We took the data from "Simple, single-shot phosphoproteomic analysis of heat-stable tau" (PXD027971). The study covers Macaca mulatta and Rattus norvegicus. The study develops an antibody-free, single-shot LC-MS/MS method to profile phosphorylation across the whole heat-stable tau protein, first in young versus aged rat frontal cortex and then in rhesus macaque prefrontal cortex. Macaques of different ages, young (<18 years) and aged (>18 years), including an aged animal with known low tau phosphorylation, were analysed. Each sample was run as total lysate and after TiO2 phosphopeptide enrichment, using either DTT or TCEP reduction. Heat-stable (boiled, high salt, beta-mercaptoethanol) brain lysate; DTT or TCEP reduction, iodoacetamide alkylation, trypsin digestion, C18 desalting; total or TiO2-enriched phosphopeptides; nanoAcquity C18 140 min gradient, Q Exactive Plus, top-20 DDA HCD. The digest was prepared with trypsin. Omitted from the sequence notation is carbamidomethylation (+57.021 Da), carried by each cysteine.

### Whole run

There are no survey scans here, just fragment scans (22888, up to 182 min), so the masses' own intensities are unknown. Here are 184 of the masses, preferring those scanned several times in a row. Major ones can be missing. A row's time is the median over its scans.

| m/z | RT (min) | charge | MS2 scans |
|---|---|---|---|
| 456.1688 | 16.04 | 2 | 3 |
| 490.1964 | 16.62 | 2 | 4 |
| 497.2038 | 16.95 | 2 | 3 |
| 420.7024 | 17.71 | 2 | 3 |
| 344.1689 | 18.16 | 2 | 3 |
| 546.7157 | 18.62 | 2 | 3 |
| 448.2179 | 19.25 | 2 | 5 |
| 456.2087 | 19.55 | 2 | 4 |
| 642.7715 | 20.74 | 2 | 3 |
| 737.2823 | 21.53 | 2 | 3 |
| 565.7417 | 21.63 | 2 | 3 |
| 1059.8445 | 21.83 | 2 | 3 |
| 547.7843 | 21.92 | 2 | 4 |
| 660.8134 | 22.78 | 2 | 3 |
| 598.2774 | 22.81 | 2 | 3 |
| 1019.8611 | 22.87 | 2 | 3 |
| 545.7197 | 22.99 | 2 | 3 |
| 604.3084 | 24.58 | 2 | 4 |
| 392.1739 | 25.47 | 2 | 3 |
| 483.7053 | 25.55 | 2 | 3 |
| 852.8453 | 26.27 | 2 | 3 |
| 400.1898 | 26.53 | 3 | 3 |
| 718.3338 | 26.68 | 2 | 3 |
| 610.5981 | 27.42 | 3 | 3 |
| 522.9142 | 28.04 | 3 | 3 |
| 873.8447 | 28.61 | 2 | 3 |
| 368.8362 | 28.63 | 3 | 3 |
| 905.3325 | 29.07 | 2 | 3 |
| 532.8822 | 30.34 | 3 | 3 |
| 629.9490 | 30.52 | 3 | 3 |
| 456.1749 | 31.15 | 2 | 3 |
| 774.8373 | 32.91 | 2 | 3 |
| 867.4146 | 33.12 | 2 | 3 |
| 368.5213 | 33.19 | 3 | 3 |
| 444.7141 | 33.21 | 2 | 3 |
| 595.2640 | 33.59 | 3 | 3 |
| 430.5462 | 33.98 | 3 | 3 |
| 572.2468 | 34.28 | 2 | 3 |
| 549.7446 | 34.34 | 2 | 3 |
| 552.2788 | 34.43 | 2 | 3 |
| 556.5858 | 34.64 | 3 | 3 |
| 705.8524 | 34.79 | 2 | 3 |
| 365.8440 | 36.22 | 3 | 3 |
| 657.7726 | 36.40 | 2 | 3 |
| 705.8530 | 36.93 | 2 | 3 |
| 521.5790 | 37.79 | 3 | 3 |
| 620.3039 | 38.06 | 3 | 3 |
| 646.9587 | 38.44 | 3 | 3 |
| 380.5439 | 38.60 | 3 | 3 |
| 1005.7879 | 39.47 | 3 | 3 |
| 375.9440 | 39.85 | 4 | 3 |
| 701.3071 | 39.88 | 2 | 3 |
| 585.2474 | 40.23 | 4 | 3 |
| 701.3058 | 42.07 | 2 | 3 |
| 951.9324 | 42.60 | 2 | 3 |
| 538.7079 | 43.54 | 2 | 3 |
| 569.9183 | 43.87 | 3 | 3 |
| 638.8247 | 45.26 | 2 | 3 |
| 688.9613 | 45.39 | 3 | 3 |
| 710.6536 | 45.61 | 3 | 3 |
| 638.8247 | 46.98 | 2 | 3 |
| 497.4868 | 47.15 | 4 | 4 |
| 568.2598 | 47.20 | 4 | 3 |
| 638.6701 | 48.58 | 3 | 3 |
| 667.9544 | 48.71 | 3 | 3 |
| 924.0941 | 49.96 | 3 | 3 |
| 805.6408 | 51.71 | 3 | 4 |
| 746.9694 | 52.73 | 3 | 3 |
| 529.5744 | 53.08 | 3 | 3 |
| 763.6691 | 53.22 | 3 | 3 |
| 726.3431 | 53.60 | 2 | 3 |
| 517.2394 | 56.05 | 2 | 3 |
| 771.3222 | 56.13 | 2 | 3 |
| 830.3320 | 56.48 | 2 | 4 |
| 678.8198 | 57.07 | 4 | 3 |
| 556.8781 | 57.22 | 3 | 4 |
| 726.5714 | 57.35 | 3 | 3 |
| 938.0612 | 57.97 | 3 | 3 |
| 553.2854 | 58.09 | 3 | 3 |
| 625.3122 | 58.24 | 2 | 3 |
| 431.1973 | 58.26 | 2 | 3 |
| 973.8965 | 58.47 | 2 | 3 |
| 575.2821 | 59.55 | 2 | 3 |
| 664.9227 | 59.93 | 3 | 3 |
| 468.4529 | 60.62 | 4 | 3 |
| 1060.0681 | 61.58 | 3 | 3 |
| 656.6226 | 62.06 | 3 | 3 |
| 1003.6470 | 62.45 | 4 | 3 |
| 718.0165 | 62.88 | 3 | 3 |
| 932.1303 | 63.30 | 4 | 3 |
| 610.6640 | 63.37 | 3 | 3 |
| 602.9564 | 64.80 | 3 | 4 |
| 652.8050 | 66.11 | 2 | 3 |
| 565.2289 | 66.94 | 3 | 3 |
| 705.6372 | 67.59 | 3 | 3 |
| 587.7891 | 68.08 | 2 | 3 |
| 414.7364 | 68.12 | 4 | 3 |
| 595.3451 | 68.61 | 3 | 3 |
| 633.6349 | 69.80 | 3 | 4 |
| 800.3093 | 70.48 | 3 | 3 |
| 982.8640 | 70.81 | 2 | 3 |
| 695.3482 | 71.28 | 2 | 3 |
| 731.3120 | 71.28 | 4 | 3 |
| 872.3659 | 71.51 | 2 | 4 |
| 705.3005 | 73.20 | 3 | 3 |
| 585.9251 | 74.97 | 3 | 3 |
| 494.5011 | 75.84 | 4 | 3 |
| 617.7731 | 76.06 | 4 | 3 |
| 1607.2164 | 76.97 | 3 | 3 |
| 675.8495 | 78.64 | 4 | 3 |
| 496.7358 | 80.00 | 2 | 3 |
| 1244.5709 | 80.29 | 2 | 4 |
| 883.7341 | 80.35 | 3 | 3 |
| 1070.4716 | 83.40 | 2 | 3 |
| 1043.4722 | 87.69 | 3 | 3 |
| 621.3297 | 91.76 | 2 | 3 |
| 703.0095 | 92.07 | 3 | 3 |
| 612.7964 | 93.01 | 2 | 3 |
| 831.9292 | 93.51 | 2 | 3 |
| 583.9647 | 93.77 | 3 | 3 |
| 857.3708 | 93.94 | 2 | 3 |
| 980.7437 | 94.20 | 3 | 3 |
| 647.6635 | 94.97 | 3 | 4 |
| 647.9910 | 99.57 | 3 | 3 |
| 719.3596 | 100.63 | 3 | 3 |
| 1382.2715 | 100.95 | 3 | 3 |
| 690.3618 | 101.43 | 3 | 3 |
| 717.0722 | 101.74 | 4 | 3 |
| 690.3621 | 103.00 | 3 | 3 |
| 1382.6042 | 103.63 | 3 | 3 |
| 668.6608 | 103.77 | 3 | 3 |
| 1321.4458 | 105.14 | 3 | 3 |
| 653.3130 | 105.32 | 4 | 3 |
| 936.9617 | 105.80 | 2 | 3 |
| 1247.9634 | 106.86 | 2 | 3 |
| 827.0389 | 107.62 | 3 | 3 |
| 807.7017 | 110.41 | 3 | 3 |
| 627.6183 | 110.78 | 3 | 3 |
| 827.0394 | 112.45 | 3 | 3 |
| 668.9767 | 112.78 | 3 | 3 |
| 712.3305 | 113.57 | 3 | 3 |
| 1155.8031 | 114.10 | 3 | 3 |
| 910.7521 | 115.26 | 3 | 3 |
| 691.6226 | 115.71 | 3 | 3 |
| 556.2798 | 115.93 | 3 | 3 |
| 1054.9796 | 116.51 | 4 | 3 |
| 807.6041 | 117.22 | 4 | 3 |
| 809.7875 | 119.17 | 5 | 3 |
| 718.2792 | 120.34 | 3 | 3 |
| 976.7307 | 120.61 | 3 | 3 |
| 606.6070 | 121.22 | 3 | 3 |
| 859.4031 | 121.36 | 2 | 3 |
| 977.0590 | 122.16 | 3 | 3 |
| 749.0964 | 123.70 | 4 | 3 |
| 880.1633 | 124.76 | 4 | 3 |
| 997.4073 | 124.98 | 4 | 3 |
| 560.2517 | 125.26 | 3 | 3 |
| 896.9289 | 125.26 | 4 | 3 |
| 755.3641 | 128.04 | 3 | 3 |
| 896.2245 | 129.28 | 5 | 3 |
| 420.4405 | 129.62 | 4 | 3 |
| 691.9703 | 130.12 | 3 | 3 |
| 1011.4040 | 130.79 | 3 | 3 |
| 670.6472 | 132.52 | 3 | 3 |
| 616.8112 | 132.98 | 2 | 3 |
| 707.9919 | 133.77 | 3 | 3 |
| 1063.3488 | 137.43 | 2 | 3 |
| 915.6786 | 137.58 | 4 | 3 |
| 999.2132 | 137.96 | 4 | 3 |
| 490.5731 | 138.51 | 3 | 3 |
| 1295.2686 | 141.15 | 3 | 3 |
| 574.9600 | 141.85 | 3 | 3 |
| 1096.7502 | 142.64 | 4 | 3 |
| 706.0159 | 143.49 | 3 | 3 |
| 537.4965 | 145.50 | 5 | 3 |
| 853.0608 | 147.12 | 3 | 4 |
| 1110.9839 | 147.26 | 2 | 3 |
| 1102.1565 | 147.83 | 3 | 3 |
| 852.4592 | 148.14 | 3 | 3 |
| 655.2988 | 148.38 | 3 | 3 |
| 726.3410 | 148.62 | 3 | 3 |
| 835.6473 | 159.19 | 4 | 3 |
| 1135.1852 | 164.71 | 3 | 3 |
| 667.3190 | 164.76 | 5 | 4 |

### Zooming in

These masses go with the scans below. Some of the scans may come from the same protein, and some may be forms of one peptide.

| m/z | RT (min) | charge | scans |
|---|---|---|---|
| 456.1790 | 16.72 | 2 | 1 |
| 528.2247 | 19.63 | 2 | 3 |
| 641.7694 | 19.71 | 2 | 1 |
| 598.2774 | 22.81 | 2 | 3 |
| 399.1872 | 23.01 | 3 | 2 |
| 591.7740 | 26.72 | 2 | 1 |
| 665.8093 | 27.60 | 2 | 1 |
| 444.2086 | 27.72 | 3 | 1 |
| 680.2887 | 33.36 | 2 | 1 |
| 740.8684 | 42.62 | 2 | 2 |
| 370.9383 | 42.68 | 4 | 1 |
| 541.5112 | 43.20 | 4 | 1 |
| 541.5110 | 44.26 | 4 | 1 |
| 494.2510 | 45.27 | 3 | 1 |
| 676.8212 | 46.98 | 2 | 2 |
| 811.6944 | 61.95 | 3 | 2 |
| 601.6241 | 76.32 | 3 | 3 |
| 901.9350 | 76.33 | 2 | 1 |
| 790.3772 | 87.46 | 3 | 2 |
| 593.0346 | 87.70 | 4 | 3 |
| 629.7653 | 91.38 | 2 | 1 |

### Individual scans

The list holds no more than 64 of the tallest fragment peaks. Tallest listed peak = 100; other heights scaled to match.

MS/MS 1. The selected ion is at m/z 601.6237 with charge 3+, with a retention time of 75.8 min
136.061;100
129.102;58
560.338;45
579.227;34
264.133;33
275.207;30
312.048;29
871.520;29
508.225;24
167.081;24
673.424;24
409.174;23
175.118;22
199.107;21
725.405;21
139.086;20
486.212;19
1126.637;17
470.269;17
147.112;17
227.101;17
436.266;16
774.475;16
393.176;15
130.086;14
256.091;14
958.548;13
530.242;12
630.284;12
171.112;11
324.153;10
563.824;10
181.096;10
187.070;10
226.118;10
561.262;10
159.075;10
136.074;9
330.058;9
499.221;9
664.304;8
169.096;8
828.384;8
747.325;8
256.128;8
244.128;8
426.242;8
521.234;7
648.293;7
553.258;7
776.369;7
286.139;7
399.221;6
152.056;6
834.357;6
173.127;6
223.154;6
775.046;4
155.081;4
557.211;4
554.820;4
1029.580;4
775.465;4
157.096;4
Peptide: DAS(+79.97)PPEPASPTIGLDKK (0.99)
Source protein: RCG33781, isoform CRA_b (Samd14, A6HI78, Rattus norvegicus)
Peak identities: 129.102 (y1-H2O+); 130.086 (y1-NH3+); 147.112 (y1+); 159.075 (a2+); 187.070 (b2+); 256.091 (b3-H3PO4+); 256.128 (internal-PAS); 275.207 (y2+); 286.139 (internal-SPT); 324.153 (internal-PPE); 399.221 (internal-SPTI); 436.266 (y8++); 554.820 (y11-H2O++); 560.338 (y5+); 563.824 (y11++); 673.424 (y6+); 725.405 (y14++); 747.325 (b8-H3PO4+); 774.475 (y7+); 834.357 (b9-H3PO4+); 871.520 (y8+); 958.548 (y9+); 1029.580 (y10+); 1126.637 (y11+)

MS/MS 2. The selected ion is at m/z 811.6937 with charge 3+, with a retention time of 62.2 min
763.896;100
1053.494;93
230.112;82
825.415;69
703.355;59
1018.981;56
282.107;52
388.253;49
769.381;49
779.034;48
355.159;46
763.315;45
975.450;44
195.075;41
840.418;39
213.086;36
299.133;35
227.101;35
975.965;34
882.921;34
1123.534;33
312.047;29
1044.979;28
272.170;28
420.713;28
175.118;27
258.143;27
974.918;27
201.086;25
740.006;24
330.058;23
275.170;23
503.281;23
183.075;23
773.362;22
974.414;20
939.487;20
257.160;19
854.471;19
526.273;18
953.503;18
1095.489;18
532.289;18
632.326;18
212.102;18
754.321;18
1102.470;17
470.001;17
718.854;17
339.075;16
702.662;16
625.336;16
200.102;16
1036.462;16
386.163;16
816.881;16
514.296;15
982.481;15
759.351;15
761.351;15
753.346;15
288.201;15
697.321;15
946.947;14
Peptide: TQS(+79.97)SGQDGRPQEELHAEDLQK (0.98)
Source protein: Phosphatidylinositol 4-phosphate 5-kinase type-1 gamma (Pip5k1c, Q5I6B8, Rattus norvegicus)
Peak identities: 183.075 (internal-AE-H2O); 201.086 (internal-AE); 212.102 (b2-H2O+); 213.086 (b2-NH3+); 230.112 (b2+); 257.160 (y2-H2O+); 258.143 (y2-NH3+); 275.170 (y2+); 299.133 (b3-H3PO4+); 355.159 (internal-PQE); 386.163 (b4-H3PO4+); 388.253 (y3+); 420.713 (y7++); 503.281 (y4+); 632.326 (y5+); 703.355 (y6+); 718.854 (y12++); 779.034 (p-H3PO4+++); 816.881 (b15-H3PO4++); 825.415 (y14++); 840.418 (y7+); 882.921 (y15++); 946.947 (y16++); 953.503 (y8+); 974.414 (b18-H3PO4++); 974.918 (b18-H3PO4++ isotope); 1018.981 (y18++); 1053.494 (y19-H3PO4++); 1102.470 (y19++)

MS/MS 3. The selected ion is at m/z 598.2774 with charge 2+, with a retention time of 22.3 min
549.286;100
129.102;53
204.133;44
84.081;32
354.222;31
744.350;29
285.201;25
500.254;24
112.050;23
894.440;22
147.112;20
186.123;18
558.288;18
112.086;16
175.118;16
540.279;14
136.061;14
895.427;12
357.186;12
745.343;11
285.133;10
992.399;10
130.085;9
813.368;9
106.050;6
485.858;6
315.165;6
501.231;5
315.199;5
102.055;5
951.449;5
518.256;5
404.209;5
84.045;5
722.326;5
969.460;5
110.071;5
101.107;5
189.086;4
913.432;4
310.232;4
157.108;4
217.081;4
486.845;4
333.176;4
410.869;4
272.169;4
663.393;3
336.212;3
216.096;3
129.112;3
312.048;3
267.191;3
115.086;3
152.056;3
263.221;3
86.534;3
Peptide: RKS(+79.97)PENAEGK (0.99)
Source protein: High mobility group nucleosome-binding domain-containing protein 3 (Hmgn3, Q66H40, Rattus norvegicus)
Peak identities: 84.045 (Imm-E-H2O); 84.081 (Imm-K-NH3); 101.107 (Imm-K); 102.055 (Imm-E); 112.086 (Imm-R-NH3); 129.102 (y1-H2O+); 129.112 (a1+); 130.085 (y1-NH3+); 147.112 (y1+); 186.123 (y2-H2O+); 204.133 (y2+); 267.191 (b2-H2O+); 285.201 (b2+); 315.165 (y3-H2O+); 333.176 (y3+); 354.222 (b3-H3PO4+); 404.209 (y4+); 501.231 (y5-NH3+); 518.256 (y5+); 549.286 (p-H3PO4++); 744.350 (y7+); 813.368 (y8-H3PO4+); 894.440 (b8-H3PO4+); 951.449 (b9-H3PO4+); 992.399 (b8+)

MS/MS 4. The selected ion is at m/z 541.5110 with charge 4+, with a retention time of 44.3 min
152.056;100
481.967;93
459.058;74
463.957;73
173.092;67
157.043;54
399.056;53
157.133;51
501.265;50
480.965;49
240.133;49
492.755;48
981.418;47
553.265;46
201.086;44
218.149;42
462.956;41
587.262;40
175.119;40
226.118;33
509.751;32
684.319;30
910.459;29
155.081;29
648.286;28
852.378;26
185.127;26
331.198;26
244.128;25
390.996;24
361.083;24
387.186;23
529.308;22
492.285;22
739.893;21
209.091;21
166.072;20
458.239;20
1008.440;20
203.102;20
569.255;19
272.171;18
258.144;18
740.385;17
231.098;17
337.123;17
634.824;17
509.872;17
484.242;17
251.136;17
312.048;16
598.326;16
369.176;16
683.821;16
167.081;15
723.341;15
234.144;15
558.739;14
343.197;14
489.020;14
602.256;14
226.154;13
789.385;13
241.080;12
Peptide: AEEKEPLTEKPKDS(+79.97)PGEAK (0.90)
Source protein: Neurofilament heavy polypeptide (Nefh, P16884, Rattus norvegicus)
Peak identities: 173.092 (a2+); 201.086 (b2+); 218.149 (y2+); 251.136 (y5++); 387.186 (y4-NH3+); 484.242 (y5-NH3+); 501.265 (y5+); 569.255 (b5-H2O+); 587.262 (b5+); 634.824 (y12-H3PO4++); 683.821 (y12++); 684.319 (b6+); 739.893 (y14-H3PO4++); 910.459 (y9-H3PO4+); 1008.440 (y9+)

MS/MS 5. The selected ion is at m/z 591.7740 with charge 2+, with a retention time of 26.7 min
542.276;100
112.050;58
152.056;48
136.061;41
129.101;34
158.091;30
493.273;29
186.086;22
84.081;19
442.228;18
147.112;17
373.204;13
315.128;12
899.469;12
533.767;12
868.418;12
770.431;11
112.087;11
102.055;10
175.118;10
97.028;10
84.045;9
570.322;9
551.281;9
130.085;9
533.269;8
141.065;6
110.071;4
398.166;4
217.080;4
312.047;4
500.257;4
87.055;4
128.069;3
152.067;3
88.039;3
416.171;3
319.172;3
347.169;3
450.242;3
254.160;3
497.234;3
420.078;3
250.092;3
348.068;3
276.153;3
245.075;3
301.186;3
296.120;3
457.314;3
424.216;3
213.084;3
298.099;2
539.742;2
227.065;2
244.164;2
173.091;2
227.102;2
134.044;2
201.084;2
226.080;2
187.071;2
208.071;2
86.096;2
Peptide: NAETVKS(+79.97)PEK (0.99)
Source protein: AP-3 complex subunit delta-1 (Ap3d1, F7F0K5, Rattus norvegicus)
Peak identities: 84.045 (Imm-E-H2O); 84.081 (Imm-K-NH3); 87.055 (a1+); 102.055 (Imm-E); 129.101 (y1-H2O+); 130.085 (y1-NH3+); 147.112 (y1+); 158.091 (a2+); 186.086 (b2+); 276.153 (y2+); 298.099 (b3-NH3+); 315.128 (b3+); 373.204 (y3+); 398.166 (b4-H2O+); 416.171 (b4+); 442.228 (y4-H3PO4+); 450.242 (y8-H3PO4++); 497.234 (b5-H2O+); 570.322 (y5-H3PO4+); 770.431 (y7-H3PO4+); 868.418 (y7+); 899.469 (y8-H3PO4+)

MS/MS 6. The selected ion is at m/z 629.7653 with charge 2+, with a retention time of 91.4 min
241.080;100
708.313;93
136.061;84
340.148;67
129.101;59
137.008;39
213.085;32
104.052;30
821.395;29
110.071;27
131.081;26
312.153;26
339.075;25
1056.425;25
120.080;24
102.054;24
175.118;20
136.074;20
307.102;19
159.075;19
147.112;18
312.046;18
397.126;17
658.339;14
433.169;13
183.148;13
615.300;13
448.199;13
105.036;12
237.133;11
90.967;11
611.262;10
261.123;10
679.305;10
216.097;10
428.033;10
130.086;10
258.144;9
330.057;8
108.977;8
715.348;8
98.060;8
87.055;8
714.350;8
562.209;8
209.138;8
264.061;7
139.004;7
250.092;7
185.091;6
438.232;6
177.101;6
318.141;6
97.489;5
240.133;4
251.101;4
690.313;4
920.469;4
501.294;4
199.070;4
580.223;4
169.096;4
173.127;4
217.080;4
Peptide: (+42.01)-S(+79.97)EVLPYGDEK (0.99)
Source protein: Calcium/calmodulin-dependent protein kinase II inhibitor 1 (Camk2n1, Q9JI15, Rattus norvegicus)
Peak identities: 102.054 (Imm-E); 129.101 (y1-H2O+); 130.086 (y1-NH3+); 136.074 (Imm-Y); 147.112 (y1+); 241.080 (b2-H3PO4+); 258.144 (y2-H2O+); 318.141 (internal-PYG); 340.148 (b3-H3PO4+); 433.169 (internal-PYGD); 448.199 (y4+); 562.209 (internal-PYGDE); 611.262 (y5+); 708.313 (y6+); 821.395 (y7+); 920.469 (y8+)

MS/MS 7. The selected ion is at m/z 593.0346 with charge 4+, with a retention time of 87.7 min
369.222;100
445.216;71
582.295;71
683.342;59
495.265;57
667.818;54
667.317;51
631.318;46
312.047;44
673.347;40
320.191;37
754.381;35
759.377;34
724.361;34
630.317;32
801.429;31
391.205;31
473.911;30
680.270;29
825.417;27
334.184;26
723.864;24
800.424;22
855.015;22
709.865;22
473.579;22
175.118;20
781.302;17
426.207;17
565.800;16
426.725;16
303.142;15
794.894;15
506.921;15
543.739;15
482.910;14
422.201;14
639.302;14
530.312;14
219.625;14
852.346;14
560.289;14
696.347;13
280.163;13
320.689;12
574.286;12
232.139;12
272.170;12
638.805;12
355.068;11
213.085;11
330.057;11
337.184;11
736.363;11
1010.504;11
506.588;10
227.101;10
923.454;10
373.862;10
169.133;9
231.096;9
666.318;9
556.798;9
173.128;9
Peptide: YRPLHNAASHEGLAATSGS(+79.97)PPR (0.99)
Source protein: RCG33781, isoform CRA_b (Samd14, A6HI78, Rattus norvegicus)
Peak identities: 175.118 (y1+); 219.625 (y4-H3PO4++); 272.170 (y2+); 303.142 (b2-NH3+); 334.184 (b5++); 369.222 (y3+); 391.205 (b6++); 426.207 (b11+++); 426.725 (b7++); 445.216 (b12+++); 482.910 (b13+++); 495.265 (y5-H3PO4+); 506.588 (b14+++); 506.921 (b14+++ isotope); 530.312 (b4+); 574.286 (b10++); 582.295 (y6-H3PO4+); 631.318 (y13-H3PO4++); 638.805 (b11++); 639.302 (b11++ isotope); 667.317 (b12++); 667.818 (b12++ isotope); 680.270 (y6+); 683.342 (y7-H3PO4+); 723.864 (b13++); 724.361 (b13++ isotope); 754.381 (y8-H3PO4+); 759.377 (b14++); 794.894 (b15++); 825.417 (y9-H3PO4+); 852.346 (y8+); 1010.504 (b9+)

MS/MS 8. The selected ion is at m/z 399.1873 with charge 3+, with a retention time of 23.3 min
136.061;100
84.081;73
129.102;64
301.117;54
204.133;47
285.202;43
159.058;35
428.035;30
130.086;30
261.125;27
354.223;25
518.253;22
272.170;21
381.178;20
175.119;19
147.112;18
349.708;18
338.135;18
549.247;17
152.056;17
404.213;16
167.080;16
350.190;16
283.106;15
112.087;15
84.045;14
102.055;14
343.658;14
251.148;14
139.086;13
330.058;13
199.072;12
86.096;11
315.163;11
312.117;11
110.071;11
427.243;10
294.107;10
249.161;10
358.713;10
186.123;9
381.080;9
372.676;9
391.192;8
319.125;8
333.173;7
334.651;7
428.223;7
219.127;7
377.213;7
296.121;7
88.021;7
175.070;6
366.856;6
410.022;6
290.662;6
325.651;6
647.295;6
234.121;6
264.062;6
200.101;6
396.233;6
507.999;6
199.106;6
Same neutral mass as scan 3, in a different charge state. The peaks in common include scan 3's b2+, y1+, y2+, y3+, y4+ and y5+.
Peptide: RKS(+79.97)PENAEGK (0.99)
Source protein: High mobility group nucleosome-binding domain-containing protein 3 (Hmgn3, Q66H40, Rattus norvegicus)
Peak identities: 84.045 (Imm-E-H2O); 84.081 (Imm-K-NH3); 102.055 (Imm-E); 112.087 (Imm-R-NH3); 129.102 (y1-H2O+); 130.086 (y1-NH3+); 147.112 (y1+); 186.123 (y2-H2O+); 204.133 (y2+); 285.202 (b2+); 290.662 (b5-H3PO4++); 315.163 (y3-H2O+); 333.173 (y3+); 354.223 (b3-H3PO4+); 372.676 (y7++); 404.213 (y4+); 518.253 (y5+); 549.247 (b4+); 647.295 (y6+)

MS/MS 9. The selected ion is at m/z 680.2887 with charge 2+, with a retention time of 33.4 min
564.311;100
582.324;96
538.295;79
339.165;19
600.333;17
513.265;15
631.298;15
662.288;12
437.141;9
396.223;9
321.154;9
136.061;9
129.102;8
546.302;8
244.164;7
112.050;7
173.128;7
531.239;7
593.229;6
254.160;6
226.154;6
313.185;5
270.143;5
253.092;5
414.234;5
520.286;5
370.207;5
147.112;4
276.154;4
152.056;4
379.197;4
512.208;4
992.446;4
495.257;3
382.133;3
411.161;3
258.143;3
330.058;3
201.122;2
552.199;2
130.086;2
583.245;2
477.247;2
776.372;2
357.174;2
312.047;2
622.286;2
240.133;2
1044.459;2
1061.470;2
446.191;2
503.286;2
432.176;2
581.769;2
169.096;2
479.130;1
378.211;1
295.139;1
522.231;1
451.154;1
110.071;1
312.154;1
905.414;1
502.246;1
Peptide: SLS(+79.97)SEENKEEK (0.85)
Source protein: Steroid receptor RNA activator 1 (Sra1, Q6QGW5, Rattus norvegicus)
Peak identities: 129.102 (y1-H2O+); 130.086 (y1-NH3+); 147.112 (y1+); 173.128 (a2+); 201.122 (b2+); 258.143 (y2-H2O+); 270.143 (b3-H3PO4+); 276.154 (y2+); 357.174 (b4-H3PO4+); 437.141 (b4-H2O+); 531.239 (y9-H3PO4++); 631.298 (p-H3PO4++); 776.372 (y6+); 905.414 (y7+); 992.446 (y8+); 1061.470 (y9-H3PO4+)

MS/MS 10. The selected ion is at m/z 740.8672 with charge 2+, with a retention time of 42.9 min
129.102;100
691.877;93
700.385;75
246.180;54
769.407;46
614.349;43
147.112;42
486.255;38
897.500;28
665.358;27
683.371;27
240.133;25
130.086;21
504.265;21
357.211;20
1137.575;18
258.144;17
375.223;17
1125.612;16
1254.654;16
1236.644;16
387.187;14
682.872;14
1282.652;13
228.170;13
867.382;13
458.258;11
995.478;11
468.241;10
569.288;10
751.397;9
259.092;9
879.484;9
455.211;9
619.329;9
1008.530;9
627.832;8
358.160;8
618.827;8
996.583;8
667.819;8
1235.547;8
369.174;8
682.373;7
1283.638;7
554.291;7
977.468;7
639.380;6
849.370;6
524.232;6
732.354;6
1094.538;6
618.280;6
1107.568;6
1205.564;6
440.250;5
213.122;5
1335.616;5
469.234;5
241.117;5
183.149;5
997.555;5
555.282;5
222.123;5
Peptide: KEEVKS(+79.97)PVEEVK (0.99)
Source protein: Neurofilament heavy polypeptide (Nefh, P16884, Rattus norvegicus)
Peak identities: 129.102 (y1-H2O+); 130.086 (y1-NH3+); 147.112 (y1+); 228.170 (y2-H2O+); 240.133 (b2-H2O+); 241.117 (b2-NH3+); 246.180 (y2+); 258.144 (b2+); 259.092 (internal-EE); 357.211 (y3-H2O+); 358.160 (internal-EEV); 369.174 (b3-H2O+); 375.223 (y3+); 387.187 (b3+); 440.250 (b8-H3PO4++); 455.211 (internal-PVEE); 458.258 (a4+); 468.241 (b4-H2O+); 486.255 (b4+); 504.265 (y4+); 569.288 (b10-H3PO4++); 614.349 (b5+); 618.280 (b10++); 618.827 (b11-H3PO4++); 619.329 (b11-H3PO4++ isotope); 627.832 (y11-H3PO4++); 667.819 (b11++); 682.373 (y6-H2O+); 683.371 (b6-H3PO4+); 691.877 (p-H3PO4++); 700.385 (y6+); 732.354 (p-NH3++); 769.407 (y7-H3PO4+); 849.370 (y7-H2O+); 867.382 (y7+); 879.484 (b8-H3PO4+); 897.500 (y8-H3PO4+); 977.468 (b8+); 995.478 (y8+); 1008.530 (b9-H3PO4+); 1094.538 (y9+); 1125.612 (y10-H3PO4+); 1137.575 (b10-H3PO4+); 1235.547 (b10+); 1236.644 (b11-H3PO4+); 1254.654 (y11-H3PO4+)

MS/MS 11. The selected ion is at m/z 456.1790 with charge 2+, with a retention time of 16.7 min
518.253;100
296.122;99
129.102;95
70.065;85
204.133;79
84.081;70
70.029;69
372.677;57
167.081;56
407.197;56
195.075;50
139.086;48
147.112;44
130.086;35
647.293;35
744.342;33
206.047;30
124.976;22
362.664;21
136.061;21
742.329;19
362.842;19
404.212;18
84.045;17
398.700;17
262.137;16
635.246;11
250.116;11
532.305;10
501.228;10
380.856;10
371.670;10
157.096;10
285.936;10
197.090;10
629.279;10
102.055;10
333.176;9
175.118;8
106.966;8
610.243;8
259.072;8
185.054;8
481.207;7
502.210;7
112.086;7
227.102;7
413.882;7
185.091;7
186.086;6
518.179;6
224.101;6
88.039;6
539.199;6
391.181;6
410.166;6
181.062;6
Compared with scan 8, this peptide measures about 284.20 Da lighter. Shared peaks include scan 8's y1+, y2+, y3+, y4+, y5+, y6+ and y7++.
Peptide: S(+79.97)PENAEGK (0.99)
Source protein: High mobility group nucleosome-binding domain-containing protein 3 (Hmgn3, Q66H40, Rattus norvegicus)
Peak identities: 70.065 (Imm-P); 84.045 (Imm-E-H2O); 84.081 (Imm-K-NH3); 102.055 (Imm-E); 129.102 (y1-H2O+); 130.086 (y1-NH3+); 147.112 (y1+); 167.081 (b2-H3PO4+); 186.086 (internal-NA); 204.133 (y2+); 227.102 (internal-PE); 296.122 (b3-H3PO4+); 333.176 (y3+); 372.677 (y7++); 404.212 (y4+); 410.166 (b4-H3PO4+); 481.207 (b5-H3PO4+); 501.228 (y5-NH3+); 518.253 (y5+); 610.243 (b6-H3PO4+); 629.279 (y6-H2O+); 647.293 (y6+); 744.342 (y7+)

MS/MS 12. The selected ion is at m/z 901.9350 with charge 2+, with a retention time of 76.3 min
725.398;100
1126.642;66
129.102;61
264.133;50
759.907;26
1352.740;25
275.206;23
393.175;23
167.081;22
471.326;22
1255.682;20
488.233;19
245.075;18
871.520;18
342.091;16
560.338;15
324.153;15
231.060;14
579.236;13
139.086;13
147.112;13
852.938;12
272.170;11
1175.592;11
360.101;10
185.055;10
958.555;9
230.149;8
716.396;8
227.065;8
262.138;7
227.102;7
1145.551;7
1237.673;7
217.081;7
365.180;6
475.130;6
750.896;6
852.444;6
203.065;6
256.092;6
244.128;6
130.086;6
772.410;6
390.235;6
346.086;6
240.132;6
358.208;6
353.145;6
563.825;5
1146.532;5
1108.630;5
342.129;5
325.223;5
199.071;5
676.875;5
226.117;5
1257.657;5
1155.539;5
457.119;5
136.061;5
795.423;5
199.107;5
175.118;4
The same neutral mass as scan 1, at another charge. The peaks in common include scan 1's y1+, y2+, y5+, y8+, y9+, y11+, y11++ and y14++.
Peptide: DAS(+79.97)PPEPASPTIGLDKK (0.99)
Source protein: RCG33781, isoform CRA_b (Samd14, A6HI78, Rattus norvegicus)
Peak identities: 129.102 (y1-H2O+); 130.086 (y1-NH3+); 147.112 (y1+); 199.107 (internal-PT); 227.102 (internal-PE); 244.128 (internal-DK); 256.092 (b3-H3PO4+); 275.206 (y2+); 324.153 (internal-PPE); 353.145 (b4-H3PO4+); 390.235 (y3+); 560.338 (y5+); 563.825 (y11++); 579.236 (b6-H3PO4+); 676.875 (y13++); 716.396 (y14-H2O++); 725.398 (y14++); 759.907 (y15-H3PO4++); 795.423 (y16-H3PO4++); 852.938 (p-H3PO4++); 871.520 (y8+); 958.555 (y9+); 1108.630 (y11-H2O+); 1126.642 (y11+); 1145.551 (b12-H3PO4+); 1237.673 (y12-H2O+); 1255.682 (y12+); 1352.740 (y13+)

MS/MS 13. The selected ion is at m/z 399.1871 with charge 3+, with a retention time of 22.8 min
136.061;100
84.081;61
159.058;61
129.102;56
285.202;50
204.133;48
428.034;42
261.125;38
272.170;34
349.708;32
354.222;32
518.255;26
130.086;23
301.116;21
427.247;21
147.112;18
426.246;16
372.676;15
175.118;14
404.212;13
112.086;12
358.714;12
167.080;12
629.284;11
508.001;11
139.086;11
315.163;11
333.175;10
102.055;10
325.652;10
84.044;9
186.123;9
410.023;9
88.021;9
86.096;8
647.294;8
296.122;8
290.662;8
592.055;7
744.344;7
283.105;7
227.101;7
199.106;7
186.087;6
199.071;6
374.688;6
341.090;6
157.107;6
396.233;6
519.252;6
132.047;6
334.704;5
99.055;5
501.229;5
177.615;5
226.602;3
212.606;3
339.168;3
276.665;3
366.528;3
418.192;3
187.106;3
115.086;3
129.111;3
The same precursor as scan 8. Shared peaks include scan 8's b2+, y1+, y2+, y3+, y4+, y5+, y6+ and y7++.
Peptide: RKS(+79.97)PENAEGK (0.99)
Source protein: High mobility group nucleosome-binding domain-containing protein 3 (Hmgn3, Q66H40, Rattus norvegicus)
Peak identities: 84.044 (Imm-E-H2O); 84.081 (Imm-K-NH3); 102.055 (Imm-E); 112.086 (Imm-R-NH3); 129.102 (y1-H2O+); 129.111 (a1+); 130.086 (y1-NH3+); 147.112 (y1+); 177.615 (b3-H3PO4++); 186.123 (y2-H2O+); 187.106 (y2-NH3+); 204.133 (y2+); 226.602 (b3++); 285.202 (b2+); 290.662 (b5-H3PO4++); 315.163 (y3-H2O+); 333.175 (y3+); 354.222 (b3-H3PO4+); 366.528 (p-H3PO4+++); 372.676 (y7++); 404.212 (y4+); 501.229 (y5-NH3+); 518.255 (y5+); 629.284 (y6-H2O+); 647.294 (y6+); 744.344 (y7+)

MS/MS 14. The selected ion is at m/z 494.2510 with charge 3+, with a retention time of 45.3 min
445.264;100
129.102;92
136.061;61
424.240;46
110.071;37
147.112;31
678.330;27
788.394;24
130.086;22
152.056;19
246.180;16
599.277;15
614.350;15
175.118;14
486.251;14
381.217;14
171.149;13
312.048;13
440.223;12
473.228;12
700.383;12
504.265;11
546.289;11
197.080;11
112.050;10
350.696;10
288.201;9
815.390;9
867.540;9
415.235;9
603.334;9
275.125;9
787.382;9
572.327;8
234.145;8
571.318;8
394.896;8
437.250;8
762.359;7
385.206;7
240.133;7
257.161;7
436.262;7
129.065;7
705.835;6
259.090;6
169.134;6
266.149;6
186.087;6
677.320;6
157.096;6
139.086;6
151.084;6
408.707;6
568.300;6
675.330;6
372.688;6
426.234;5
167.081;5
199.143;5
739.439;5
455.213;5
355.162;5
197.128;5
The same neutral mass as scan 10, in a different charge state, but 2 min later. Recurring here: scan 10's b4+, b5+, y1+, y2+, y4+ and y6+.
Peptide: KEEVKS(+79.97)PVEEVK (0.90)
Source protein: Neurofilament heavy polypeptide (Nefh, P16884, Rattus norvegicus)
Peak identities: 129.102 (y1-H2O+); 130.086 (y1-NH3+); 147.112 (y1+); 240.133 (b2-H2O+); 246.180 (y2+); 350.696 (y6++); 385.206 (y7-H3PO4++); 486.251 (b4+); 504.265 (y4+); 603.334 (y5+); 614.350 (b5+); 700.383 (y6+)

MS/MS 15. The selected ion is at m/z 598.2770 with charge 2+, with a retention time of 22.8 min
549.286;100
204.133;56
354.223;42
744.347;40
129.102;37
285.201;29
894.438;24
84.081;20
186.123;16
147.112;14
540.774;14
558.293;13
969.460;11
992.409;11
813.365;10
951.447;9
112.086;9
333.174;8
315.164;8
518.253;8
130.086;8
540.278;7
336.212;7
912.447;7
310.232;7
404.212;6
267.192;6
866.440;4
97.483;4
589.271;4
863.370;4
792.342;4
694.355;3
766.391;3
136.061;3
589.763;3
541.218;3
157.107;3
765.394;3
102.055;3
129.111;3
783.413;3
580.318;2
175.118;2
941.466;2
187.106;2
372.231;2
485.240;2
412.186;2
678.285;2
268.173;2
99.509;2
Same neutral mass as scan 13, at another charge and at about the same time. Shared peaks include that scan's b2+, y1+, y2+, y3+, y4+, y5+ and y7+.
Peptide: RKS(+79.97)PENAEGK (0.99)
Source protein: High mobility group nucleosome-binding domain-containing protein 3 (Hmgn3, Q66H40, Rattus norvegicus)
Peak identities: 84.081 (Imm-K-NH3); 102.055 (Imm-E); 112.086 (Imm-R-NH3); 129.102 (y1-H2O+); 129.111 (a1+); 130.086 (y1-NH3+); 147.112 (y1+); 186.123 (y2-H2O+); 187.106 (y2-NH3+); 204.133 (y2+); 267.192 (b2-H2O+); 268.173 (b2-NH3+); 285.201 (b2+); 315.164 (y3-H2O+); 333.174 (y3+); 354.223 (b3-H3PO4+); 404.212 (y4+); 518.253 (y5+); 541.218 (internal-PENAE); 549.286 (p-H3PO4++); 580.318 (b5-H3PO4+); 589.271 (p-H2O++); 589.763 (p-NH3++); 678.285 (b5+); 694.355 (b6-H3PO4+); 744.347 (y7+); 765.394 (b7-H3PO4+); 813.365 (y8-H3PO4+); 863.370 (b7+); 894.438 (b8-H3PO4+); 941.466 (y9-H3PO4+); 992.409 (b8+)

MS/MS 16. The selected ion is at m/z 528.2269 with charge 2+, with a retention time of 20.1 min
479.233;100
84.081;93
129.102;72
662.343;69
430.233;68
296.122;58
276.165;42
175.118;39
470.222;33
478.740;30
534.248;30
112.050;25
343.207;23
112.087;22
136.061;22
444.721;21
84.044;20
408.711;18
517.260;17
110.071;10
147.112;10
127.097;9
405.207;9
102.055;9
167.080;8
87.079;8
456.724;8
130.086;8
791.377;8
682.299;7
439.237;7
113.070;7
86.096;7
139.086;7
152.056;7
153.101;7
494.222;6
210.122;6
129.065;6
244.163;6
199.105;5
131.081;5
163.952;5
Peptide: S(+79.97)PEKEETR (0.90)
Source protein: Neurofilament heavy polypeptide (Nefh, P16884, Rattus norvegicus)
Peak identities: 84.044 (Imm-E-H2O); 84.081 (Imm-K-NH3); 102.055 (Imm-E); 112.087 (Imm-R-NH3); 167.080 (b2-H3PO4+); 175.118 (y1+); 276.165 (y2+); 296.122 (b3-H3PO4+); 405.207 (y3+); 444.721 (y7++); 479.233 (p-H3PO4++); 534.248 (y4+); 662.343 (y5+); 682.299 (b6-H3PO4+); 791.377 (y6+)

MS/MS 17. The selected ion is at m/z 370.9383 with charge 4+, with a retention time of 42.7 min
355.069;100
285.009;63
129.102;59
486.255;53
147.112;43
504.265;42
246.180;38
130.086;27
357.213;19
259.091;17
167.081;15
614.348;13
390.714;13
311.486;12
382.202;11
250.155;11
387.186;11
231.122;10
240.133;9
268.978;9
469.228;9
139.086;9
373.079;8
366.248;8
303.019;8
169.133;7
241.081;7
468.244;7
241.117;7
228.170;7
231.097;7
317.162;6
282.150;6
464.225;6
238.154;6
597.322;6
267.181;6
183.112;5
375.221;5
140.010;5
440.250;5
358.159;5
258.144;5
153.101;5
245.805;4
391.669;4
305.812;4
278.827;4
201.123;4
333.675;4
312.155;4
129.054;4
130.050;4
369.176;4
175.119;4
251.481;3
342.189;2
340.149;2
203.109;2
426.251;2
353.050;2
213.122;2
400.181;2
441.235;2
The same neutral mass as scan 10, in a different charge state and at about the same time. Shared peaks include that scan's b2+, b3+, b4+, b5+, y1+, y2+, y3+ and y4+.
Peptide: KEEVKS(+79.97)PVEEVK (0.99)
Source protein: Neurofilament heavy polypeptide (Nefh, P16884, Rattus norvegicus)
Peak identities: 129.102 (y1-H2O+); 130.086 (y1-NH3+); 147.112 (y1+); 228.170 (y2-H2O+); 240.133 (b2-H2O+); 241.117 (b2-NH3+); 246.180 (y2+); 258.144 (b2+); 340.149 (internal-EEV-H2O); 342.189 (b6-H3PO4++); 357.213 (y3-H2O+); 358.159 (internal-EEV); 369.176 (b3-H2O+); 375.221 (y3+); 387.186 (b3+); 390.714 (b7-H3PO4++); 440.250 (b8-H3PO4++); 468.244 (b4-H2O+); 469.228 (b4-NH3+); 486.255 (b4+); 504.265 (y4+); 597.322 (b5-NH3+); 614.348 (b5+)

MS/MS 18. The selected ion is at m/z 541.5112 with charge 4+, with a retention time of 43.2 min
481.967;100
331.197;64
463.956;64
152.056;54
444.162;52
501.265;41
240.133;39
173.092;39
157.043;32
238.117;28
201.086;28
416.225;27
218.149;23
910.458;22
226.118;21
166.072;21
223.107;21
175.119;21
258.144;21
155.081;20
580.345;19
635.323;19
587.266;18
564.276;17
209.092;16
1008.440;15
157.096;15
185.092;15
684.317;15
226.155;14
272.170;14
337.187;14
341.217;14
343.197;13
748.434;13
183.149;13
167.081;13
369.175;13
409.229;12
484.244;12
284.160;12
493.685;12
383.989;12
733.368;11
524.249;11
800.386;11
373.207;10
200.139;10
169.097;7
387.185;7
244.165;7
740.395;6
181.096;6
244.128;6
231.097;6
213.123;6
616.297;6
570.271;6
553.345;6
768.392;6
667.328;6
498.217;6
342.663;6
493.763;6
Same precursor as scan 4. Shared peaks include that scan's b2+, b5+, b6+, y2+, y5+ and y9+.
Peptide: AEEKEPLTEKPKDS(+79.97)PGEAK (0.90)
Source protein: Neurofilament heavy polypeptide (Nefh, P16884, Rattus norvegicus)
Peak identities: 173.092 (a2+); 200.139 (y2-H2O+); 201.086 (b2+); 218.149 (y2+); 342.663 (b6++); 387.185 (y4-NH3+); 484.244 (y5-NH3+); 501.265 (y5+); 587.266 (b5+); 684.317 (b6+); 910.458 (y9-H3PO4+); 1008.440 (y9+)

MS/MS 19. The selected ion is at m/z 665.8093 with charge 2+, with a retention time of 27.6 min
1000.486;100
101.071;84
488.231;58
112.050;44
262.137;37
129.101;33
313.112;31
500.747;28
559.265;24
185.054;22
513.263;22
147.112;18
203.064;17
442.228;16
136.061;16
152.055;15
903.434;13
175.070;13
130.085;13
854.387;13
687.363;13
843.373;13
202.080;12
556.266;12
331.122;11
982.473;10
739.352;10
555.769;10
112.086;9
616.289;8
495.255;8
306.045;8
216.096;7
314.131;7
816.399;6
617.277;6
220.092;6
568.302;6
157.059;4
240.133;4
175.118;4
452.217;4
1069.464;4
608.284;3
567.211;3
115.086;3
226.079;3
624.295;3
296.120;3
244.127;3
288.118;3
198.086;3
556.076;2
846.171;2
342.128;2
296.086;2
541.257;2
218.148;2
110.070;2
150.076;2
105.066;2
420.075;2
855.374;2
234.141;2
Peptide: DSQPSEKAPEDK (0.99)
Source protein: Neurofilament heavy polypeptide (Nefh, P16884, Rattus norvegicus)
Peak identities: 101.071 (Imm-Q); 129.101 (y1-H2O+); 130.085 (y1-NH3+); 147.112 (y1+); 175.070 (a2+); 185.054 (b2-H2O+); 198.086 (internal-SQ-H2O); 203.064 (b2+); 216.096 (internal-SQ); 244.127 (y2-H2O+); 262.137 (y2+); 296.120 (internal-PSE-H2O); 313.112 (b3-H2O+); 314.131 (internal-PSE); 331.122 (b3+); 342.128 (internal-PED); 442.228 (internal-PSEK); 452.217 (y8++); 488.231 (y4+); 500.747 (y9++); 513.263 (internal-PSEKA); 541.257 (y5-H2O+); 555.769 (y10-H2O++); 556.266 (y10-NH3++); 559.265 (y5+); 608.284 (y11++); 687.363 (y6+); 816.399 (y7+); 843.373 (b8+); 903.434 (y8+); 982.473 (y9-H2O+); 1000.486 (y9+); 1069.464 (b10+)

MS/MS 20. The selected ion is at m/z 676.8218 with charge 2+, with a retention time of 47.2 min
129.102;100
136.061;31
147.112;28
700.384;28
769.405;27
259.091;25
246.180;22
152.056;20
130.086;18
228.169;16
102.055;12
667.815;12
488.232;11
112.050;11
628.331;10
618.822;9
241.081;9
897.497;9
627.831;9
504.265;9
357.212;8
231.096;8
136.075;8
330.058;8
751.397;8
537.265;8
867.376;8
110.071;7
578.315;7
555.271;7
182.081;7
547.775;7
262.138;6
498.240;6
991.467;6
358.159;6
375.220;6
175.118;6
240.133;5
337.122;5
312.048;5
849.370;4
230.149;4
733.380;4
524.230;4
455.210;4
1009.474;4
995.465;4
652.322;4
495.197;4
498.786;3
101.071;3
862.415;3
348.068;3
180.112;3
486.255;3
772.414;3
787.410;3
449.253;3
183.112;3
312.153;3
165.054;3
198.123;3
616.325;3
Against scan 10, the neutral mass is about 128.09 Da lighter. Recurring here: that scan's y1+, y2+, y3+, y4+, y6+ and y7+. Shifted by that mass: that scan's b3+ to 259.091 (b2+ here), b4+ to 358.159 (b3+ here), b5+ to 486.255 (b4+ here), b8+ to 849.370 (b7+ here).
Peptide: EEVKS(+79.97)PVEEVK (0.99)
Source protein: Neurofilament heavy polypeptide (Nefh, P16884, Rattus norvegicus)
Peak identities: 102.055 (a1+); 129.102 (y1-H2O+); 130.086 (y1-NH3+); 147.112 (y1+); 228.169 (y2-H2O+); 231.096 (a2+); 241.081 (b2-H2O+); 246.180 (y2+); 259.091 (b2+); 357.212 (y3-H2O+); 358.159 (b3+); 375.220 (y3+); 449.253 (y8-H3PO4++); 455.210 (internal-PVEE); 486.255 (b4+); 498.240 (y8++); 498.786 (y9-H3PO4++); 504.265 (y4+); 547.775 (y9++); 555.271 (b5-H3PO4+); 627.831 (p-H3PO4++); 628.331 (p-H3PO4++ isotope); 652.322 (b6-H3PO4+); 667.815 (p-H2O++); 700.384 (y6+); 751.397 (b7-H3PO4+); 769.405 (y7-H3PO4+); 849.370 (b7+); 867.376 (y7+); 897.497 (y8-H3PO4+); 1009.474 (b9-H3PO4+)

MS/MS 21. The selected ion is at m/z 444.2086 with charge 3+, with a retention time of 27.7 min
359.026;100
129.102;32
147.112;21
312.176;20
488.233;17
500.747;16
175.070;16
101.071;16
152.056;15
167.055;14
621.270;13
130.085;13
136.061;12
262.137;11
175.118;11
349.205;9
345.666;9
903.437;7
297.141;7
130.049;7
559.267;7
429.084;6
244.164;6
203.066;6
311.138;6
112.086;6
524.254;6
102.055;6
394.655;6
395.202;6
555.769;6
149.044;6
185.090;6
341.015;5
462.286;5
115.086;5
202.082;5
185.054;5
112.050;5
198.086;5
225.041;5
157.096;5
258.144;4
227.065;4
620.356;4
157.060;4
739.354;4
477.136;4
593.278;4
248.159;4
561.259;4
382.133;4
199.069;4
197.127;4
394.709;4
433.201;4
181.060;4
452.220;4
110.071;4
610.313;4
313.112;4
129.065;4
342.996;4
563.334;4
Same neutral mass as scan 19, at another charge and at about the same time. Recurring here: scan 19's b2+, y1+, y2+, y4+, y5+, y8+, y8++ and y9++.
Peptide: DSQPSEKAPEDK (0.99)
Source protein: Neurofilament heavy polypeptide (Nefh, P16884, Rattus norvegicus)
Peak identities: 101.071 (Imm-Q); 102.055 (Imm-E); 129.102 (y1-H2O+); 130.085 (y1-NH3+); 147.112 (y1+); 175.070 (a2+); 185.054 (b2-H2O+); 203.066 (b2+); 262.137 (y2+); 313.112 (b3-H2O+); 452.220 (y8++); 488.233 (y4+); 500.747 (y9++); 555.769 (y10-H2O++); 559.267 (y5+); 610.313 (internal-PSEKAP); 903.437 (y8+)

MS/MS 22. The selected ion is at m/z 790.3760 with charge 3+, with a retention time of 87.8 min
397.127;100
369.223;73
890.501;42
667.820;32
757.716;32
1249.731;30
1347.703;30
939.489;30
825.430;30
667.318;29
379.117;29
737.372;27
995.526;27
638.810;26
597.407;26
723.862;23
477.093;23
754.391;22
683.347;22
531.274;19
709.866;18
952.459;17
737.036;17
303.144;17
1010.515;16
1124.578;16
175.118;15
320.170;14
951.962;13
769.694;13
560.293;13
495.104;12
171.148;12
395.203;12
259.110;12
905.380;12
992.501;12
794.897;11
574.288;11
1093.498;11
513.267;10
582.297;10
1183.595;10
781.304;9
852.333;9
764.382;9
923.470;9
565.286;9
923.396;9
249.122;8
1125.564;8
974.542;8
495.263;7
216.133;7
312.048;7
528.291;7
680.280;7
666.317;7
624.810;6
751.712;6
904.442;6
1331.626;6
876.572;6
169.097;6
The same neutral mass as scan 7, at another charge and at about the same time. Recurring here: scan 7's b10++, b11++, b12++, b13++, b15++, y1+, y3+ and y6+.
Peptide: YRPLHNAASHEGLAATSGS(+79.97)PPR (0.90) or YRPLHNAASHEGLAATS(+79.97)GSPPR (0.10)
The site of the modification is ambiguous.
Source protein: RCG33781, isoform CRA_b (Samd14, A6HI78, Rattus norvegicus)
Peak identities (first sequence): 175.118 (y1+); 303.144 (b2-NH3+); 320.170 (b2+); 369.223 (y3+); 495.263 (y5-H3PO4+); 565.286 (b10-H2O++); 574.288 (b10++); 582.297 (y6-H3PO4+); 638.810 (b11++); 667.318 (b12++); 667.820 (b12++ isotope); 680.280 (y6+); 683.347 (y7-H3PO4+); 723.862 (b13++); 757.716 (p-H3PO4+++); 764.382 (b6-NH3+); 794.897 (b15++); 905.380 (y9-H2O+); 923.396 (y9+); 951.962 (b19-H3PO4++); 952.459 (b19-H3PO4++ isotope); 992.501 (b9-H2O+); 995.526 (y11-H3PO4+); 1010.515 (b9+); 1093.498 (y11+)

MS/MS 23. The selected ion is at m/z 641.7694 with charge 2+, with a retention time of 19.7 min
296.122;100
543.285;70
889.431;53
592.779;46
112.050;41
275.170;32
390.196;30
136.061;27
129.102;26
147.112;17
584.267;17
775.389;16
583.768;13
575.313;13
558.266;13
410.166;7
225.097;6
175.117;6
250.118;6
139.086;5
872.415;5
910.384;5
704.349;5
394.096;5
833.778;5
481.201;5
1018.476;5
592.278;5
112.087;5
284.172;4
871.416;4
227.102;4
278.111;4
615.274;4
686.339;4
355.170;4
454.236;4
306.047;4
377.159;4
Compared with scan 11, the neutral mass is about 371.18 Da heavier. The peaks in common include scan 11's y1+. Moved by the same mass: that scan's y2+ to 575.313 (y6+ here), y3+ to 704.349 (y7+ here), y4+ to 775.389 (y8+ here), y5+ to 889.431 (y9+ here), y6+ to 1018.476 (y10+ here).
Peptide: S(+79.97)PENAEGKDGAK (0.99)
Source protein: High mobility group nucleosome-binding domain-containing protein 3 (Hmgn3, Q66H40, Rattus norvegicus)
Peak identities: 129.102 (y1-H2O+); 147.112 (y1+); 227.102 (internal-PE); 275.170 (y3+); 296.122 (b3-H3PO4+); 390.196 (y4+); 394.096 (b3+); 410.166 (b4-H3PO4+); 481.201 (b5-H3PO4+); 558.266 (y11++); 575.313 (y6+); 592.779 (p-H3PO4++); 686.339 (y7-H2O+); 704.349 (y7+); 775.389 (y8+); 871.416 (y9-H2O+); 889.431 (y9+); 910.384 (b9-H3PO4+); 1018.476 (y10+)

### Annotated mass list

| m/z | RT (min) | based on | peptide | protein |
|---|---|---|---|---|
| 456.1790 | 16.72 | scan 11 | S(+79.97)PENAEGK | Hmgn3 |
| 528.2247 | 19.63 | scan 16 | S(+79.97)PEKEETR | Nefh |
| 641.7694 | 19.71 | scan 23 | S(+79.97)PENAEGKDGAK | Hmgn3 |
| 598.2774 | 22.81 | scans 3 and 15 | RKS(+79.97)PENAEGK | Hmgn3 |
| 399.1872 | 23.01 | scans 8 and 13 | RKS(+79.97)PENAEGK | Hmgn3 |
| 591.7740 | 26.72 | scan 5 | NAETVKS(+79.97)PEK | Ap3d1 |
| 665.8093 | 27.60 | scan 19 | DSQPSEKAPEDK | Nefh |
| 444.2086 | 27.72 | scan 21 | DSQPSEKAPEDK | Nefh |
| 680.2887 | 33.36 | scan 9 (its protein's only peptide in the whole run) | SLS(+79.97)SEENKEEK | Sra1 (rests on one peptide) |
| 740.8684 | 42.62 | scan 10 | KEEVKS(+79.97)PVEEVK | Nefh |
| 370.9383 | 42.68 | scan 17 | KEEVKS(+79.97)PVEEVK | Nefh |
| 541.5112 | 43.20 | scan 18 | AEEKEPLTEKPKDS(+79.97)PGEAK | Nefh |
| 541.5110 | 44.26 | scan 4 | AEEKEPLTEKPKDS(+79.97)PGEAK | Nefh |
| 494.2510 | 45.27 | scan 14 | KEEVKS(+79.97)PVEEVK | Nefh |
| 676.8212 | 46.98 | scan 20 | EEVKS(+79.97)PVEEVK | Nefh |
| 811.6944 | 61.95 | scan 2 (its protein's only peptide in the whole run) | TQS(+79.97)SGQDGRPQEELHAEDLQK | Pip5k1c (rests on one peptide) |
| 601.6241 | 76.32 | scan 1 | DAS(+79.97)PPEPASPTIGLDKK | Samd14 |
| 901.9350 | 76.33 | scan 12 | DAS(+79.97)PPEPASPTIGLDKK | Samd14 |
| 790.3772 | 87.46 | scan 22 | YRPLHNAASHEGLAATSGS(+79.97)PPR (site uncertain) | Samd14 |
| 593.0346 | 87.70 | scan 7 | YRPLHNAASHEGLAATSGS(+79.97)PPR | Samd14 |
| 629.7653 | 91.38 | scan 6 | (+42.01)-S(+79.97)EVLPYGDEK | Camk2n1 |

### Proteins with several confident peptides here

- Scans 1, 7, 12 and 22: 2 peptides of RCG33781, isoform CRA_b (Samd14, A6HI78, Rattus norvegicus). These scans cover residues 182-203 and 231-247 of its 477 residues.
- Scans 3, 8, 11, 13, 15 and 23: 3 peptides of High mobility group nucleosome-binding domain-containing protein 3 (Hmgn3, Q66H40, Rattus norvegicus). These scans cover residues 4-17 of its 95 residues.
- Scans 4, 10, 14, 16, 17, 18, 19, 20 and 21: 5 peptides of Neurofilament heavy polypeptide (Nefh, P16884, Rattus norvegicus). These scans cover residues 860-867, 875-886, 924-942 and 1055-1066 of its 1072 residues.